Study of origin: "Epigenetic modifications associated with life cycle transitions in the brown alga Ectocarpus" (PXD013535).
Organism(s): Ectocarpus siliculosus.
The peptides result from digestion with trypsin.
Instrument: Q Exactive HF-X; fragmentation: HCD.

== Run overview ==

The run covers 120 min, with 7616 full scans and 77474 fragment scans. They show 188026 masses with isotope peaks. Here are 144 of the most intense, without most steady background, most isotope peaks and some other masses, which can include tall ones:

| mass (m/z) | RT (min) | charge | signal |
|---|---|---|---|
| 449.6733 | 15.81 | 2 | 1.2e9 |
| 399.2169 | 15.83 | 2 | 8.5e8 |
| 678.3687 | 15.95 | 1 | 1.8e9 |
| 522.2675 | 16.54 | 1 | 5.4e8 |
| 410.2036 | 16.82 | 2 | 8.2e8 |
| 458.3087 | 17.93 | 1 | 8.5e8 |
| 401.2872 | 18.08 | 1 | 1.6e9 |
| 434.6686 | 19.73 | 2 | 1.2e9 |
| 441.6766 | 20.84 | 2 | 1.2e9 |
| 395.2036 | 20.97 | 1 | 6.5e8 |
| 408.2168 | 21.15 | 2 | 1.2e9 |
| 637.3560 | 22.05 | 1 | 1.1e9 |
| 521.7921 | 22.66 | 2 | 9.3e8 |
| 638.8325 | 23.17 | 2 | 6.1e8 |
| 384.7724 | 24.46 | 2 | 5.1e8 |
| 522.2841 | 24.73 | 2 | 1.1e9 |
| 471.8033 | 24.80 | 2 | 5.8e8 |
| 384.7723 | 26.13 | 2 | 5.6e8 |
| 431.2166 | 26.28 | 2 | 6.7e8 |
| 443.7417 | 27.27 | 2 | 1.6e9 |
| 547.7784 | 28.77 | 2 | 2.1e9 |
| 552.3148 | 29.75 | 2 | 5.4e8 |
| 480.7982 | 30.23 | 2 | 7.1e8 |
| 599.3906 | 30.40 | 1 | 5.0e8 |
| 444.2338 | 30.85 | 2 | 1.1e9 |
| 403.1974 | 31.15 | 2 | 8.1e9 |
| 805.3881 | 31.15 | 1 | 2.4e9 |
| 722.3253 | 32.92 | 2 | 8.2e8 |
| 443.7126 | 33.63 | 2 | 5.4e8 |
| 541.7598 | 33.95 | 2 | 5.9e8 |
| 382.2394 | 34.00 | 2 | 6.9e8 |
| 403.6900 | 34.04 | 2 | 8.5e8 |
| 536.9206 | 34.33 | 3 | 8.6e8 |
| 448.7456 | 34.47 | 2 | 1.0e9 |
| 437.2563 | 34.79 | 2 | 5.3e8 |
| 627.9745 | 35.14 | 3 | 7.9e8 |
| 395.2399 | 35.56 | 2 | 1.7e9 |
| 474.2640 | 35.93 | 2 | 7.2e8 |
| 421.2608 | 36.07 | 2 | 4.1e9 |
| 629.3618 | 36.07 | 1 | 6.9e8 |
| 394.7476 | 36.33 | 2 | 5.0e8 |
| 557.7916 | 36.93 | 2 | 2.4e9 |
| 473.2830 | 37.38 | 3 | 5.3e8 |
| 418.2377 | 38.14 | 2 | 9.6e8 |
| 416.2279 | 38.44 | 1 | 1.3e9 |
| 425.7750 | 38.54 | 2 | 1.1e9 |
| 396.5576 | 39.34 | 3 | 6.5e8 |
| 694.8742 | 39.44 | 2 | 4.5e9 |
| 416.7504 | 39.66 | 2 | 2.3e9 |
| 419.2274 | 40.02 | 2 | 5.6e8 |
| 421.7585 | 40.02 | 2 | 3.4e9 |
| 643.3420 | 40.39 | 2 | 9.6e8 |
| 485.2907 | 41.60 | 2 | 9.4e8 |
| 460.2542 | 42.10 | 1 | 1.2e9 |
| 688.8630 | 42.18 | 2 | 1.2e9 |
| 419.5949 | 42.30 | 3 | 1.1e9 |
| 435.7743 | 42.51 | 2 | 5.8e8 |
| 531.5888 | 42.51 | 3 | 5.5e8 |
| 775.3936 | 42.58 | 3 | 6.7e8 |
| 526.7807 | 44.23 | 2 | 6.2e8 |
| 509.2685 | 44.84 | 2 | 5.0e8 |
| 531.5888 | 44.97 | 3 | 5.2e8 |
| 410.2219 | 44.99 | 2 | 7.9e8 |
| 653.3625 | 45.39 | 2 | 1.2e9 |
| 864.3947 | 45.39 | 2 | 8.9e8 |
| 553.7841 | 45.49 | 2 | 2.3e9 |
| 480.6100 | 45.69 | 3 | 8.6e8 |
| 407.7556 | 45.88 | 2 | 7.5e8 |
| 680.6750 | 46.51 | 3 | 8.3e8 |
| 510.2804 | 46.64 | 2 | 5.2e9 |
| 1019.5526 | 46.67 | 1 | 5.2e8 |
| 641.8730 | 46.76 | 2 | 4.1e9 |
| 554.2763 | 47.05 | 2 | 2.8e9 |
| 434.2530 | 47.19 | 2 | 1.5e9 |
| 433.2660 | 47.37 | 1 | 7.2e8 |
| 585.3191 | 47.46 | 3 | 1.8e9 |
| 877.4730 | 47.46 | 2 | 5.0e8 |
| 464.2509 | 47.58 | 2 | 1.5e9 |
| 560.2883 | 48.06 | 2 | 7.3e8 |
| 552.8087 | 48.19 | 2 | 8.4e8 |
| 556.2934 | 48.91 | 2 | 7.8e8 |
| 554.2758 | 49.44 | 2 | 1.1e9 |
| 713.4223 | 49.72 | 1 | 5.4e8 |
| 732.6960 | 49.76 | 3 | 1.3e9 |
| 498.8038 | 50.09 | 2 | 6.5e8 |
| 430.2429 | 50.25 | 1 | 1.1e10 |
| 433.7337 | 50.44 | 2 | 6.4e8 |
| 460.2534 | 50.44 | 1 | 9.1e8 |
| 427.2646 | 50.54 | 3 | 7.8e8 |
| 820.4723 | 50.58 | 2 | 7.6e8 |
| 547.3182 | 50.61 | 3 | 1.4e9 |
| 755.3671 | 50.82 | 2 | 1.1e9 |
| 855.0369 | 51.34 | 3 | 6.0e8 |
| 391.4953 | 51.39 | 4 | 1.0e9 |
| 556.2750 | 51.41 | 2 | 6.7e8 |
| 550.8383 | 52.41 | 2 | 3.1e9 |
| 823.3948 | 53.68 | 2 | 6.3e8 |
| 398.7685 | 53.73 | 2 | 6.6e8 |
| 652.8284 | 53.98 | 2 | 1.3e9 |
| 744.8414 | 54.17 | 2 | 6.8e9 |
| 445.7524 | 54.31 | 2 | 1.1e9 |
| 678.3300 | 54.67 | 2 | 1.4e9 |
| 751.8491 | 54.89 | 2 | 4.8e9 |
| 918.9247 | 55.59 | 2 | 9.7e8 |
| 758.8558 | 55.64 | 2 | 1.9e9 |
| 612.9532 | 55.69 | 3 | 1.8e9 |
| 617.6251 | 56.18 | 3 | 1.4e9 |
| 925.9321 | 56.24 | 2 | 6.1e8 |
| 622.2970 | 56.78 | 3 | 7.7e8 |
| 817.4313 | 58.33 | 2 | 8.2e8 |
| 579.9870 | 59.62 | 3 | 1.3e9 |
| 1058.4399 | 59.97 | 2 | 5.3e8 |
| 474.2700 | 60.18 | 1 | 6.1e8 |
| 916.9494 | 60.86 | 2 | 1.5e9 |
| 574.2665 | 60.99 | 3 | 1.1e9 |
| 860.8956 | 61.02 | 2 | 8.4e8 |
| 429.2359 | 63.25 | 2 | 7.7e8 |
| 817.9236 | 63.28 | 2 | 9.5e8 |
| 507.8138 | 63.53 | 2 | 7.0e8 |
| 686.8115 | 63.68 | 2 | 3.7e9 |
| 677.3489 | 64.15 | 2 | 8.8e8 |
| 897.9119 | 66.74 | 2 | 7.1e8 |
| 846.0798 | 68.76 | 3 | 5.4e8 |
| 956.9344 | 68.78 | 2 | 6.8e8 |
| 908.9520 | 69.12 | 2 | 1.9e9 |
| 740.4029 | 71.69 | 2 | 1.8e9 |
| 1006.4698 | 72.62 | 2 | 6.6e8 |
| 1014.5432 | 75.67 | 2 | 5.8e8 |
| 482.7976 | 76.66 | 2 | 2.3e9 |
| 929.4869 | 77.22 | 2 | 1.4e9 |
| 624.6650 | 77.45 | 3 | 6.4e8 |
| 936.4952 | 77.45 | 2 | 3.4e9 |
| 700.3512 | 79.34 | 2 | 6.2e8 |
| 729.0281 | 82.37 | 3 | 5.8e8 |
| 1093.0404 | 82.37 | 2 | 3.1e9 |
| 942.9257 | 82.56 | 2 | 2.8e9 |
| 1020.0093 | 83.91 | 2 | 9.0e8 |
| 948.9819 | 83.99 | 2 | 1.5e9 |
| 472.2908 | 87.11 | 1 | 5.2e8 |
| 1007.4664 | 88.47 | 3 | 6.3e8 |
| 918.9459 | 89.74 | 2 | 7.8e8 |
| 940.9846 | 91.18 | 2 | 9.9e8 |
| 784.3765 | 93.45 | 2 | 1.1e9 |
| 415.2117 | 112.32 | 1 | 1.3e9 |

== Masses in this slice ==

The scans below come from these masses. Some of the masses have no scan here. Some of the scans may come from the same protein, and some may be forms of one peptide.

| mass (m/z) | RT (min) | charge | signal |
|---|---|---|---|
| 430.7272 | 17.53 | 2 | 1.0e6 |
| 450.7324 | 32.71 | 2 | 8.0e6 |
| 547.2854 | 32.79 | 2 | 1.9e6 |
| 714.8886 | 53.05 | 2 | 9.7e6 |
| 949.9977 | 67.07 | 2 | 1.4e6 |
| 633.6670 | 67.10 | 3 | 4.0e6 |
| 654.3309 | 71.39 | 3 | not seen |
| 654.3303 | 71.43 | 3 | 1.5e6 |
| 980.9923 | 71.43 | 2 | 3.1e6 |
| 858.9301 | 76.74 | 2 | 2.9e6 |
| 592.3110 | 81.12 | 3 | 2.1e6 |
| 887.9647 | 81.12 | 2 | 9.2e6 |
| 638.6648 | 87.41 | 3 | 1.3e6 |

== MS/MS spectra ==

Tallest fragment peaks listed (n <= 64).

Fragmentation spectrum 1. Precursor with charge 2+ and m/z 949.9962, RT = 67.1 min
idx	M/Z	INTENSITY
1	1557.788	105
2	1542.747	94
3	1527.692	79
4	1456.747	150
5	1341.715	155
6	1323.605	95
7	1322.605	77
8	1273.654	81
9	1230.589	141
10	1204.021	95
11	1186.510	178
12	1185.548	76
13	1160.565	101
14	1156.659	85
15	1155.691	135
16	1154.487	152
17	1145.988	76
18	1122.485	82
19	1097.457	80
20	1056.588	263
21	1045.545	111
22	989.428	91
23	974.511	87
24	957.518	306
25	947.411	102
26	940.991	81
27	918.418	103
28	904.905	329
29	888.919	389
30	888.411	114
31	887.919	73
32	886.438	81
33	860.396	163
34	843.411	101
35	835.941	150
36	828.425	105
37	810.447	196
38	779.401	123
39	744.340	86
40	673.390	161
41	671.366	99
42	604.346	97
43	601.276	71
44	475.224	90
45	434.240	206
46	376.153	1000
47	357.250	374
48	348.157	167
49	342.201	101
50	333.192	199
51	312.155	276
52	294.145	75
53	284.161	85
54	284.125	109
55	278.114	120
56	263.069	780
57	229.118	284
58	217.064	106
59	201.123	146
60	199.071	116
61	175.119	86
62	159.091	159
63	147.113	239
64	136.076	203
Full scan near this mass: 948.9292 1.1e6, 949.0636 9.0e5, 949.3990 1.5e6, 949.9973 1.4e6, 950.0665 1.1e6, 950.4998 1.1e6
Suggested sequence: IDLTDGEVVFHSTQPLK
Est. probability: 0.99
Other possibilities: none close
Explained peaks: y1 (147.113); y3 (357.250); y6 (673.390); y7 (810.447); y8 (957.518); y9 (1056.588); y12 (1341.715); y12++ (671.366); y13 (1456.747); y14 (1557.788); y14++ (779.401); y15++ (835.941); b2 (229.118); b3 (342.201); b7 (744.340); b8 (843.411); b14 (1542.747); a2 (201.123); p-H2O++ (940.991)

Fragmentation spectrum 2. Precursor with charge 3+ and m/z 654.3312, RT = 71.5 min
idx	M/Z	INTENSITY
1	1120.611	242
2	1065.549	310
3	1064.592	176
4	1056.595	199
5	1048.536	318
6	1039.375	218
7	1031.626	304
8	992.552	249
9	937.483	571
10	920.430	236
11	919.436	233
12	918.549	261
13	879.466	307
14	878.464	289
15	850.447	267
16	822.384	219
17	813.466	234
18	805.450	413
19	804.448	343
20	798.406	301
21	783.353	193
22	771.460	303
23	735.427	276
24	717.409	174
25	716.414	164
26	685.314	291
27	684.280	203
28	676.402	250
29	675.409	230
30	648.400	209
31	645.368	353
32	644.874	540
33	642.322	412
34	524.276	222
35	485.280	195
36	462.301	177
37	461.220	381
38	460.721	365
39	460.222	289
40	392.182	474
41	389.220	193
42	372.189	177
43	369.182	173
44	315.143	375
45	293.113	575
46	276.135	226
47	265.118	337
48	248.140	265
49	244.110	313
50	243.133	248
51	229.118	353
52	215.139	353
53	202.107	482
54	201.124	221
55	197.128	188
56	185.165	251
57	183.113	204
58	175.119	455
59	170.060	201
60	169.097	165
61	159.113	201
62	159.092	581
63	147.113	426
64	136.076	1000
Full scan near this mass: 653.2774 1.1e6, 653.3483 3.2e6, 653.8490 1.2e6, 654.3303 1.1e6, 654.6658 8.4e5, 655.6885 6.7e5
Suggested sequence: EYVYEVIQSDSSVTTLK
Est. probability: 0.98
Other possibilities: none close
Explained peaks: y1 (147.113); y4 (462.301); y6 (648.400); y7 (735.427); y8 (850.447); y9 (937.483); y10 (1065.549); b2 (293.113); b3 (392.182); b5 (684.280); b6 (783.353); y7-H2O (717.409); y10-NH3 (1048.536); y10-H2O++ (524.276); a2 (265.118); immonium Y (136.076)

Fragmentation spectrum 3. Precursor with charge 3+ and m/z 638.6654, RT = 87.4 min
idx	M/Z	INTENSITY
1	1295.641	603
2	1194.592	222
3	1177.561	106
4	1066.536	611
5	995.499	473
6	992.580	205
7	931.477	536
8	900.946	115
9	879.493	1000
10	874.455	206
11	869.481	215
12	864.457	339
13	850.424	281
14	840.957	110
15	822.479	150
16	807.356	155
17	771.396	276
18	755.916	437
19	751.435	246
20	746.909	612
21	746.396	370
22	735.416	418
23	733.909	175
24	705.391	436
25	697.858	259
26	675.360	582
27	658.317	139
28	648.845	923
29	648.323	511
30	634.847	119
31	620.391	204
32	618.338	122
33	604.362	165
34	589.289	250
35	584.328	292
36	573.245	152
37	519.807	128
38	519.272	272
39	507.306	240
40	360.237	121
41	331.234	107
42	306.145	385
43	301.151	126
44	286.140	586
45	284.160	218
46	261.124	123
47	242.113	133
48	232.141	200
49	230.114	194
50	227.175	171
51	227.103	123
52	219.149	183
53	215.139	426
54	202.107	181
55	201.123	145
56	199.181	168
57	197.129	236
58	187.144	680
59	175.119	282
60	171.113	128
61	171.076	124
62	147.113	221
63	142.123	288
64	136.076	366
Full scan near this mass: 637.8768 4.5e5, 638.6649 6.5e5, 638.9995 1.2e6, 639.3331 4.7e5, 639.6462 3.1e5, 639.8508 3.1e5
Suggested sequence: ITSAFVTQAMEDIFKGR
Est. probability: 0.99
Other possibilities: none close
Explained peaks: y1 (175.119); y2 (232.141); y3 (360.237); y4 (507.306); y5 (620.391); y6 (735.416); y7 (864.457); y8 (995.499); y9 (1066.536); y10 (1194.592); y11 (1295.641); y11++ (648.323); y12++ (697.858); y13++ (771.396); y15++ (850.424); y16++ (900.946); b2 (215.139); y10-NH3 (1177.561); y10-NH3++ (589.289); b2-H2O (197.129); b3-H2O (284.160); a2 (187.144); int(TQA) (301.151); int(SAF) (306.145)

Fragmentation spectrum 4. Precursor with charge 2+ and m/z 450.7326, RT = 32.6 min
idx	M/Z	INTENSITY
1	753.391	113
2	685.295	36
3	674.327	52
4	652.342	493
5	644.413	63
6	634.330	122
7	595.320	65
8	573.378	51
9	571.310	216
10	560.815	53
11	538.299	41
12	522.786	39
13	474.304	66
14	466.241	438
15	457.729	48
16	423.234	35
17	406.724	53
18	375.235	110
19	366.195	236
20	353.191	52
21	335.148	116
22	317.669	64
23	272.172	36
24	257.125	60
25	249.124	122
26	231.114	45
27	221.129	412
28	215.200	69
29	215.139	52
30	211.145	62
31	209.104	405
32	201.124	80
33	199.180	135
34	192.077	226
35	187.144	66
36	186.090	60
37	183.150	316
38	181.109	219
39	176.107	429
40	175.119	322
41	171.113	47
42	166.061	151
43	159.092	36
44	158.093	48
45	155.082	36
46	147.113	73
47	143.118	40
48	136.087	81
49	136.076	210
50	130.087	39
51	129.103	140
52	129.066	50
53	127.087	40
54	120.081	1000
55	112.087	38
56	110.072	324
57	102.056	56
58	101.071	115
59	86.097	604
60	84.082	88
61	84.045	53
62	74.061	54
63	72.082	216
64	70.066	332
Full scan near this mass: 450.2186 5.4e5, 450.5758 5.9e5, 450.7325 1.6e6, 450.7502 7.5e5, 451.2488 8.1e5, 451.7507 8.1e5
Suggested sequence: FTGGYTVR
Est. probability: 0.99
Other possibilities: none close
Explained peaks: y1 (175.119); y3 (375.235); y4 (538.299); y5 (595.320); y6 (652.342); y7 (753.391); b2 (249.124); y1-NH3 (158.093); y6-H2O (634.330); y6-H2O++ (317.669); b2-H2O (231.114); a2 (221.129); immonium V (72.082); immonium T (74.061); immonium R-NH3 (112.087); immonium F (120.081); immonium Y (136.076)

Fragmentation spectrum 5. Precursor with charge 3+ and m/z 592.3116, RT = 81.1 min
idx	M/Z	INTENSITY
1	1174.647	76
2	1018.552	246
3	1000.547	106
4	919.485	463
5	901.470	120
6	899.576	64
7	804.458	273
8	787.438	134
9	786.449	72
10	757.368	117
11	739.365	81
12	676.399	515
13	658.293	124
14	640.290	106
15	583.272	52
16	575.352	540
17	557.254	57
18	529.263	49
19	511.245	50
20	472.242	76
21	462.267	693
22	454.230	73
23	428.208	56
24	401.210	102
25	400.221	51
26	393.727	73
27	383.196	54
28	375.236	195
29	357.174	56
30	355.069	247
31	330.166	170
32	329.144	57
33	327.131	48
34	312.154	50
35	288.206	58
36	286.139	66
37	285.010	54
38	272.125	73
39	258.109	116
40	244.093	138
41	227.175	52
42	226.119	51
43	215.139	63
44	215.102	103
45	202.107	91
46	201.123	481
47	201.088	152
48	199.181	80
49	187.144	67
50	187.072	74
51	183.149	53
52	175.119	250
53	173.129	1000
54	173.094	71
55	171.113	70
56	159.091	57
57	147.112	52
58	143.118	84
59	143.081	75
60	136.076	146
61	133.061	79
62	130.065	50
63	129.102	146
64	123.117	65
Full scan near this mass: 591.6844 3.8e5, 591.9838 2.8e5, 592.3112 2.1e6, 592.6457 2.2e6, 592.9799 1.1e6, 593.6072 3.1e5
Suggested sequence: SLEAAEGVVDQTLSSIR
Est. probability: 0.99
Other possibilities: none close
Explained peaks: y1 (175.119); y2 (288.206); y3 (375.236); y4 (462.267); y5 (575.352); y6 (676.399); y7 (804.458); y8 (919.485); y9 (1018.552); y11 (1174.647); b2 (201.123); b3 (330.166); b5 (472.242); b8 (757.368); y7-H2O (786.449); y7-NH3 (787.438); y7-H2O++ (393.727); y8-H2O (901.470); y9-H2O (1000.547); b3-H2O (312.154); b4-H2O (383.196); b5-H2O (454.230); b6-H2O (583.272); b7-H2O (640.290); b8-H2O (739.365); a2 (173.129); int(AA) (143.081); int(EA-CO) (173.094); int(EG) (187.072); int(TL-CO) (187.144); int(EA) (201.088); int(VD) (215.102); int(TL) (215.139); int(DQ) (244.093); int(AEG) (258.109); int(EAA) (272.125); int(EGV) (286.139); int(AAEG) (329.144); int(AEGV) (357.174)

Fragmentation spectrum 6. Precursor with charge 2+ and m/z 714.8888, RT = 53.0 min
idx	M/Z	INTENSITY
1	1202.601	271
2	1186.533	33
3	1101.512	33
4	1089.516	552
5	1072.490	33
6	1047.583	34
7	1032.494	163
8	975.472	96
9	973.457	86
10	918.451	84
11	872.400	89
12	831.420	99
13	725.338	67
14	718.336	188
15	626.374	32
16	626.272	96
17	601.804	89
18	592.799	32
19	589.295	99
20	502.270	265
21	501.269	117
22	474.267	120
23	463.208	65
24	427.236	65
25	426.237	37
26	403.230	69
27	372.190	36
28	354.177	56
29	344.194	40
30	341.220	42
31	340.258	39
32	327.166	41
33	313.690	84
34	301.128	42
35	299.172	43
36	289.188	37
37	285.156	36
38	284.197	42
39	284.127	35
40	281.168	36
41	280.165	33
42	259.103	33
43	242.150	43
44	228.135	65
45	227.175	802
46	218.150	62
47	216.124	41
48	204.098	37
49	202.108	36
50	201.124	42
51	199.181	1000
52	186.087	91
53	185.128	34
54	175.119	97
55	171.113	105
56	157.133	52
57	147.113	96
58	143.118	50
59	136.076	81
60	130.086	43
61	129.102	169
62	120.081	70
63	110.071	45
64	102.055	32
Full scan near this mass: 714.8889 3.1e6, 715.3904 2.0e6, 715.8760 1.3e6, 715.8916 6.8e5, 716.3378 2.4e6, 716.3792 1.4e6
Suggested sequence: LIIGGGSIEDANAAK
Est. probability: 0.99
Other possibilities: none close
Explained peaks: y1 (147.113); y2 (218.150); y3 (289.188); y4 (403.230); y5 (474.267); y6 (589.295); y7 (718.336); y8 (831.420); y9 (918.451); y10 (975.472); y11 (1032.494); y12 (1089.516); y13 (1202.601); y13++ (601.804); b2 (227.175); b3 (340.258); y1-H2O (129.102); y1-NH3 (130.086); y2-NH3 (201.124); y12-NH3 (1072.490); y13-H2O++ (592.799); a2 (199.181); int(IG-CO) (143.118); int(IG) (171.113); int(AN) (186.087); int(IGG) (228.135); int(GGGS) (259.103); int(IIG) (284.197); int(IGGG) (285.156); int(IIGG) (341.220); immonium E (102.055)

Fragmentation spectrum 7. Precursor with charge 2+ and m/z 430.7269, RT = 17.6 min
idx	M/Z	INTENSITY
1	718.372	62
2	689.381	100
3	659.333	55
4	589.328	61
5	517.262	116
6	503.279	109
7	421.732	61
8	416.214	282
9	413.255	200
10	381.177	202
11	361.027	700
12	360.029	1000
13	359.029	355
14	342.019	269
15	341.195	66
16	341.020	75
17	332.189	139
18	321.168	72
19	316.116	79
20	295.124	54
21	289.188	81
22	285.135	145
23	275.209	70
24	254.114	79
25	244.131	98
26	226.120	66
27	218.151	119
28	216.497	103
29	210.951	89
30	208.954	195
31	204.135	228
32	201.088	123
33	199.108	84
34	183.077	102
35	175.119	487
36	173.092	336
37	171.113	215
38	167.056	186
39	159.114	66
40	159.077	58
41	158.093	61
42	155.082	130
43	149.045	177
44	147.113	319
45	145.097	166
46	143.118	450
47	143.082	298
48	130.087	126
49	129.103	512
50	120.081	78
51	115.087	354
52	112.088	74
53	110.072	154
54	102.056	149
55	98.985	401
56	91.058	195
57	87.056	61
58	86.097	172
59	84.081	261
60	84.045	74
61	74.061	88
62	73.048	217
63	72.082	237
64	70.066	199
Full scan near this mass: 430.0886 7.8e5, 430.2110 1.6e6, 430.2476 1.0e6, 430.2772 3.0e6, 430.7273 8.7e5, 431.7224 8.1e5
Suggested sequence: AAENSVAAK
Est. probability: 0.99
Other possibilities: none close
Explained peaks: y1 (147.113); y2 (218.151); y3 (289.188); y6 (589.328); y7 (718.372); b2 (143.082); y1-H2O (129.103); y1-NH3 (130.087); b3-H2O (254.114); a2 (115.087); a3 (244.131); immonium V (72.082); immonium E-H2O (84.045); immonium K-NH3 (84.081); immonium N (87.056); immonium E (102.056)

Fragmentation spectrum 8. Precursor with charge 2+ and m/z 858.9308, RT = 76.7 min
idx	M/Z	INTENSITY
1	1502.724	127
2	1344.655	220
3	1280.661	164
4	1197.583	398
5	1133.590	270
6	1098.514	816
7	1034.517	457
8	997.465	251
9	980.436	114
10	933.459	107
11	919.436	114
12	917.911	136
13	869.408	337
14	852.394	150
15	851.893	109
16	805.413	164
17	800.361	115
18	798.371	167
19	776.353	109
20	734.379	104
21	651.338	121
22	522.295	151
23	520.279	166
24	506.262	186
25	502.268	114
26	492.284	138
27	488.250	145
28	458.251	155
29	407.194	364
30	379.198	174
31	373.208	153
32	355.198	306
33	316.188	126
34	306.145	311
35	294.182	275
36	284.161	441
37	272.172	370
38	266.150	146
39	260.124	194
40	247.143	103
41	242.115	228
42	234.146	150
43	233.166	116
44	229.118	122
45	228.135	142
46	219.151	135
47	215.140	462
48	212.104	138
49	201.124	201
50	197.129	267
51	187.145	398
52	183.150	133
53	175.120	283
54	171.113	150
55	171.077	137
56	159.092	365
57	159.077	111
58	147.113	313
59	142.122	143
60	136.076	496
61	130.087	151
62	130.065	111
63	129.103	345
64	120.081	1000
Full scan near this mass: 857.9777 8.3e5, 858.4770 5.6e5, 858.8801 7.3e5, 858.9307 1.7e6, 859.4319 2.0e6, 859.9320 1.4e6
Relative to scan 3, the neutral mass is about 197.13 Da lighter. Recurring here: scan 3's b2. Moved by the same mass: that scan's y8 to 798.371 (y6 here), y9 to 869.408 (y7 here), y10 to 997.465 (y8 here), y11 to 1098.514 (y9 here).
Suggested sequence: ITSAFVTQAM[Oxidation]EDIFK
Est. probability: 0.99
Other possibilities: none close
Explained peaks: y1 (147.113); y2 (294.182); y4 (522.295); y5 (651.338); y6 (798.371); y7 (869.408); y8 (997.465); y9 (1098.514); y10 (1197.583); y11 (1344.655); y13 (1502.724); b2 (215.140); b4 (373.208); b5 (520.279); y1-H2O (129.103); y1-NH3 (130.087); y7-CH4SO (805.413); y8-NH3 (980.436); y9-CH4SO (1034.517); y10-CH4SO (1133.590); y11-CH4SO (1280.661); b2-H2O (197.129); b3-H2O (284.161); b4-H2O (355.198); b5-H2O (502.268); a2 (187.145); a5 (492.284); int(SA) (159.077); int(VT) (201.124); int(FV-CO) (219.151); int(DI) (229.118); int(TSA-H2O) (242.115); int(FV) (247.143); int(TSA) (260.124); int(SAF) (306.145); int(TSAF) (407.194); immonium F (120.081)

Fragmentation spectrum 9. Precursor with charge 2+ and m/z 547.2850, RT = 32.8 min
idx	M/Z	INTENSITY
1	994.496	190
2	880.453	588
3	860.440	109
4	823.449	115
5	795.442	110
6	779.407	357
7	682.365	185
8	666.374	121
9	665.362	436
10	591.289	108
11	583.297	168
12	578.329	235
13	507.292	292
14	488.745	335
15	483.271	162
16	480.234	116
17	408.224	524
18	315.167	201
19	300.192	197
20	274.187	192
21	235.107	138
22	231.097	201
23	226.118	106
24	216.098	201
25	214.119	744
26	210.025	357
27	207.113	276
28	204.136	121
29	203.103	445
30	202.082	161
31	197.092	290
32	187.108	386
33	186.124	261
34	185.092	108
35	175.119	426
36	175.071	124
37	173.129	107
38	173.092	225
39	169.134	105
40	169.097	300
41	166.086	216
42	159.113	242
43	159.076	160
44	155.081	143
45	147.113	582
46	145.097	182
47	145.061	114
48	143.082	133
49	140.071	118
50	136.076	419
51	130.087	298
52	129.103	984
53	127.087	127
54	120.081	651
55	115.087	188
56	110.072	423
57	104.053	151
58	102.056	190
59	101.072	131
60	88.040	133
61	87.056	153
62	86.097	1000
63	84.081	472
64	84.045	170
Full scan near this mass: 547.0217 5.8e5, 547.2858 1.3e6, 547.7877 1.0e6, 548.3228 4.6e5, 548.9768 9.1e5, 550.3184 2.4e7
Suggested sequence: VNTNSAVGGFK
Est. probability: 0.99
Other possibilities: none close
Explained peaks: y1 (147.113); y4 (408.224); y5 (507.292); y6 (578.329); y7 (665.362); y8 (779.407); y9 (880.453); y10 (994.496); b2 (214.119); b3 (315.167); y1-H2O (129.103); y1-NH3 (130.087); y10-H2O++ (488.745); b2-NH3 (197.092); a2 (186.124); immonium K-NH3 (84.081); immonium N (87.056); immonium F (120.081)

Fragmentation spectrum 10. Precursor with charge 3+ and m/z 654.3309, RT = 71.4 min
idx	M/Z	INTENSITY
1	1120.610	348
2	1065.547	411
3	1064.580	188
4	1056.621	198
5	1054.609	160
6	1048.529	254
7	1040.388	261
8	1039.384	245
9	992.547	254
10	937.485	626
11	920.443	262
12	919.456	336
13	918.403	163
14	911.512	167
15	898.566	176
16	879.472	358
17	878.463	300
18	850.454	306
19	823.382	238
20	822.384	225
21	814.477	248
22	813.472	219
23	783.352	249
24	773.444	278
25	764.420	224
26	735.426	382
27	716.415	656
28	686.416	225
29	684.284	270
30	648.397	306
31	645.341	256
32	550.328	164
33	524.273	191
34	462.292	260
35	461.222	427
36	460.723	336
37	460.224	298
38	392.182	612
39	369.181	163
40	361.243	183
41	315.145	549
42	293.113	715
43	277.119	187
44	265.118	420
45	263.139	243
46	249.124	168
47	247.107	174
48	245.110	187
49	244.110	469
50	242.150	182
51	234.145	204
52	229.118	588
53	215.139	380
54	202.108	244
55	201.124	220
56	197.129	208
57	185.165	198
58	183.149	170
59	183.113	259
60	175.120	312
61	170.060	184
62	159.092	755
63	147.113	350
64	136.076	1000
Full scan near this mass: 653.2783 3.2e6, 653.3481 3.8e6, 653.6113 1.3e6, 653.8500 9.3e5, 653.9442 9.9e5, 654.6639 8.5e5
Same precursor as scan 2 and at about the same time. Recurring here: that scan's b6, y1, y4, y6, y7, y8, y9 and y10.
Suggested sequence: EYVYEVIQSDSSVTTLK
Est. probability: 0.98
Other possibilities: none close
Explained peaks: y1 (147.113); y3 (361.243); y4 (462.292); y6 (648.397); y7 (735.426); y8 (850.454); y9 (937.485); y10 (1065.547); b2 (293.113); b3 (392.182); b5 (684.284); b6 (783.352); y10-NH3 (1048.529); y10-H2O++ (524.273); a2 (265.118); immonium Y (136.076)

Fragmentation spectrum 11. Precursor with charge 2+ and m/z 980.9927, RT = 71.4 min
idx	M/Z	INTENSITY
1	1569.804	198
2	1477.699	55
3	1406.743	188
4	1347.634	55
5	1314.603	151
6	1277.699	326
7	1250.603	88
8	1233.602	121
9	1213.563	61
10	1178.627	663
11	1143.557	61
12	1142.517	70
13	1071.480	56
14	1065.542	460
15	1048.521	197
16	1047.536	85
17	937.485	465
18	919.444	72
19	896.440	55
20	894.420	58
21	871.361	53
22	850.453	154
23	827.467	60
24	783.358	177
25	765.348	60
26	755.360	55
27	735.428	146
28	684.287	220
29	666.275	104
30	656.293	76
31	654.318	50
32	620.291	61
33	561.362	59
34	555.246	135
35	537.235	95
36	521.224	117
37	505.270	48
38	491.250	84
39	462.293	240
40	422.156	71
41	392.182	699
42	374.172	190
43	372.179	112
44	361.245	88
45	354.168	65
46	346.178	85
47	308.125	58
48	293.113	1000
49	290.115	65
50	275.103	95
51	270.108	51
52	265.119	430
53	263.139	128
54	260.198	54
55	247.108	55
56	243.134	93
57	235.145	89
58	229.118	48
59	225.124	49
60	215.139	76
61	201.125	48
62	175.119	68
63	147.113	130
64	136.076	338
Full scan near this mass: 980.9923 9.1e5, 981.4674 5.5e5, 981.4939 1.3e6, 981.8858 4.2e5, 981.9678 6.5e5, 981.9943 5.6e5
Same neutral mass as scan 10, in a different charge state and at about the same time. The peaks in common include that scan's b6, y1, y3, y4, y7, y8, y9 and y10.
Suggested sequence: EYVYEVIQSDSSVTTLK
Est. probability: 0.99
Other possibilities: none close
Explained peaks: y1 (147.113); y2 (260.198); y3 (361.245); y4 (462.293); y5 (561.362); y7 (735.428); y8 (850.453); y9 (937.485); y10 (1065.542); y11 (1178.627); y12 (1277.699); y13 (1406.743); y14 (1569.804); b2 (293.113); b3 (392.182); b4 (555.246); b5 (684.287); b6 (783.358); b7 (896.440); y10-H2O (1047.536); y10-NH3 (1048.521); b2-H2O (275.103); b3-H2O (374.172); b4-H2O (537.235); b5-H2O (666.275); b6-H2O (765.348); a2 (265.119); a5 (656.293); a6 (755.360); int(VT) (201.125); int(TL) (215.139); int(EV) (229.118); int(YV-CO) (235.145); int(YV) (263.139); int(VYEV) (491.250); int(YEVI) (505.270); immonium Y (136.076)

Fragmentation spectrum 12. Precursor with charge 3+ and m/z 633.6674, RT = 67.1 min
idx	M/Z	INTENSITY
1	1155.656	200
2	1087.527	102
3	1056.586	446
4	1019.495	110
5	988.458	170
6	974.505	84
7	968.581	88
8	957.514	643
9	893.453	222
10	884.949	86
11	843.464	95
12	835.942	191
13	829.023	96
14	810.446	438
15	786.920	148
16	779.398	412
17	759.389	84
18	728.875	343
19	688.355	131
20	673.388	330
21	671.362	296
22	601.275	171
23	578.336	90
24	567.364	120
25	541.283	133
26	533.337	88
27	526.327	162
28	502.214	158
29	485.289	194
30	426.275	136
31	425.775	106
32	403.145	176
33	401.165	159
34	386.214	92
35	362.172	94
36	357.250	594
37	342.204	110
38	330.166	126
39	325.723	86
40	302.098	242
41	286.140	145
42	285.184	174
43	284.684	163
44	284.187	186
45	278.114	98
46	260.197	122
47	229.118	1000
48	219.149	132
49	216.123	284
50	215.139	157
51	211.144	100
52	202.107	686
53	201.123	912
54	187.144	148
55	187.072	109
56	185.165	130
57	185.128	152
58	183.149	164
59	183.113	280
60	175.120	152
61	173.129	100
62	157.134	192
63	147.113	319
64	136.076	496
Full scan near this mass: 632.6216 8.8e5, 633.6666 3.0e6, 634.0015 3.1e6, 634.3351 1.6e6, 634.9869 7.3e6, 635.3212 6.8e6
Same neutral mass as scan 1, at another charge and at about the same time. Shared peaks include that scan's y3, y6, y7, y8, y9, y12++, y14++ and y15++.
Suggested sequence: IDLTDGEVVFHSTQPLK
Est. probability: 0.99
Other possibilities: none close
Explained peaks: y1 (147.113); y2 (260.197); y3 (357.250); y6 (673.388); y7 (810.446); y8 (957.514); y9 (1056.586); y10 (1155.656); y10++ (578.336); y12++ (671.362); y13++ (728.875); y14++ (779.398); y15++ (835.942); y16++ (893.453); b2 (229.118); b3 (342.204); y16-NH3++ (884.949); a2 (201.123); int(PL-CO) (183.149); int(GE) (187.072); int(LT-CO) (187.144); int(PL) (211.144); int(LT) (215.139); int(GEV) (286.140); int(DGE) (302.098); int(DLT) (330.166); int(DGEV) (401.165); int(TDGE) (403.145)

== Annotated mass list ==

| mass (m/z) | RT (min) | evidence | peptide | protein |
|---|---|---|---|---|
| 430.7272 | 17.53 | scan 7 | AAENSVAAK | Protein kinase domain-containing protein (D7FJD6) |
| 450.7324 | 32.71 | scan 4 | FTGGYTVR | Protein kinase domain-containing protein (D7FJD6) |
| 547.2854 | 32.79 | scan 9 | VNTNSAVGGFK | Protein kinase domain-containing protein (D7FJD6) |
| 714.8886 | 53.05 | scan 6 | LIIGGGSIEDANAAK | Protein kinase domain-containing protein (D7FJD6) |
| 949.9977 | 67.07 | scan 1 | IDLTDGEVVFHSTQPLK | Protein kinase domain-containing protein (D7FJD6) |
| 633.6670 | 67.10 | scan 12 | IDLTDGEVVFHSTQPLK | Protein kinase domain-containing protein (D7FJD6) |
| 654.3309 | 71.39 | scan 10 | EYVYEVIQSDSSVTTLK | Protein kinase domain-containing protein (D7FJD6) |
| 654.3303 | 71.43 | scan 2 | EYVYEVIQSDSSVTTLK | Protein kinase domain-containing protein (D7FJD6) |
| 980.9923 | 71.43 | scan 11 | EYVYEVIQSDSSVTTLK | Protein kinase domain-containing protein (D7FJD6) |
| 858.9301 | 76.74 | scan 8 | ITSAFVTQAM[Oxidation]EDIFK | Protein kinase domain-containing protein (D7FJD6) |
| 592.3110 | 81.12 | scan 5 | SLEAAEGVVDQTLSSIR | Protein kinase domain-containing protein (D7FJD6) |
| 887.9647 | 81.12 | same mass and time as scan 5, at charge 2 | SLEAAEGVVDQTLSSIR | Protein kinase domain-containing protein (D7FJD6) |
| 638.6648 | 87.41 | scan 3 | ITSAFVTQAMEDIFKGR | Protein kinase domain-containing protein (D7FJD6) |

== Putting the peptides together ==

- Scans 1, 2, 3, 4, 5, 6, 7, 8, 9, 10, 11 and 12: 9 peptides of Protein kinase domain-containing protein (Esi_0133_0031, D7FJD6). These scans cover residues 96-112, 149-165, 203-236, 239-246, 341-355, 412-420 and 495-505 of its 936 residues.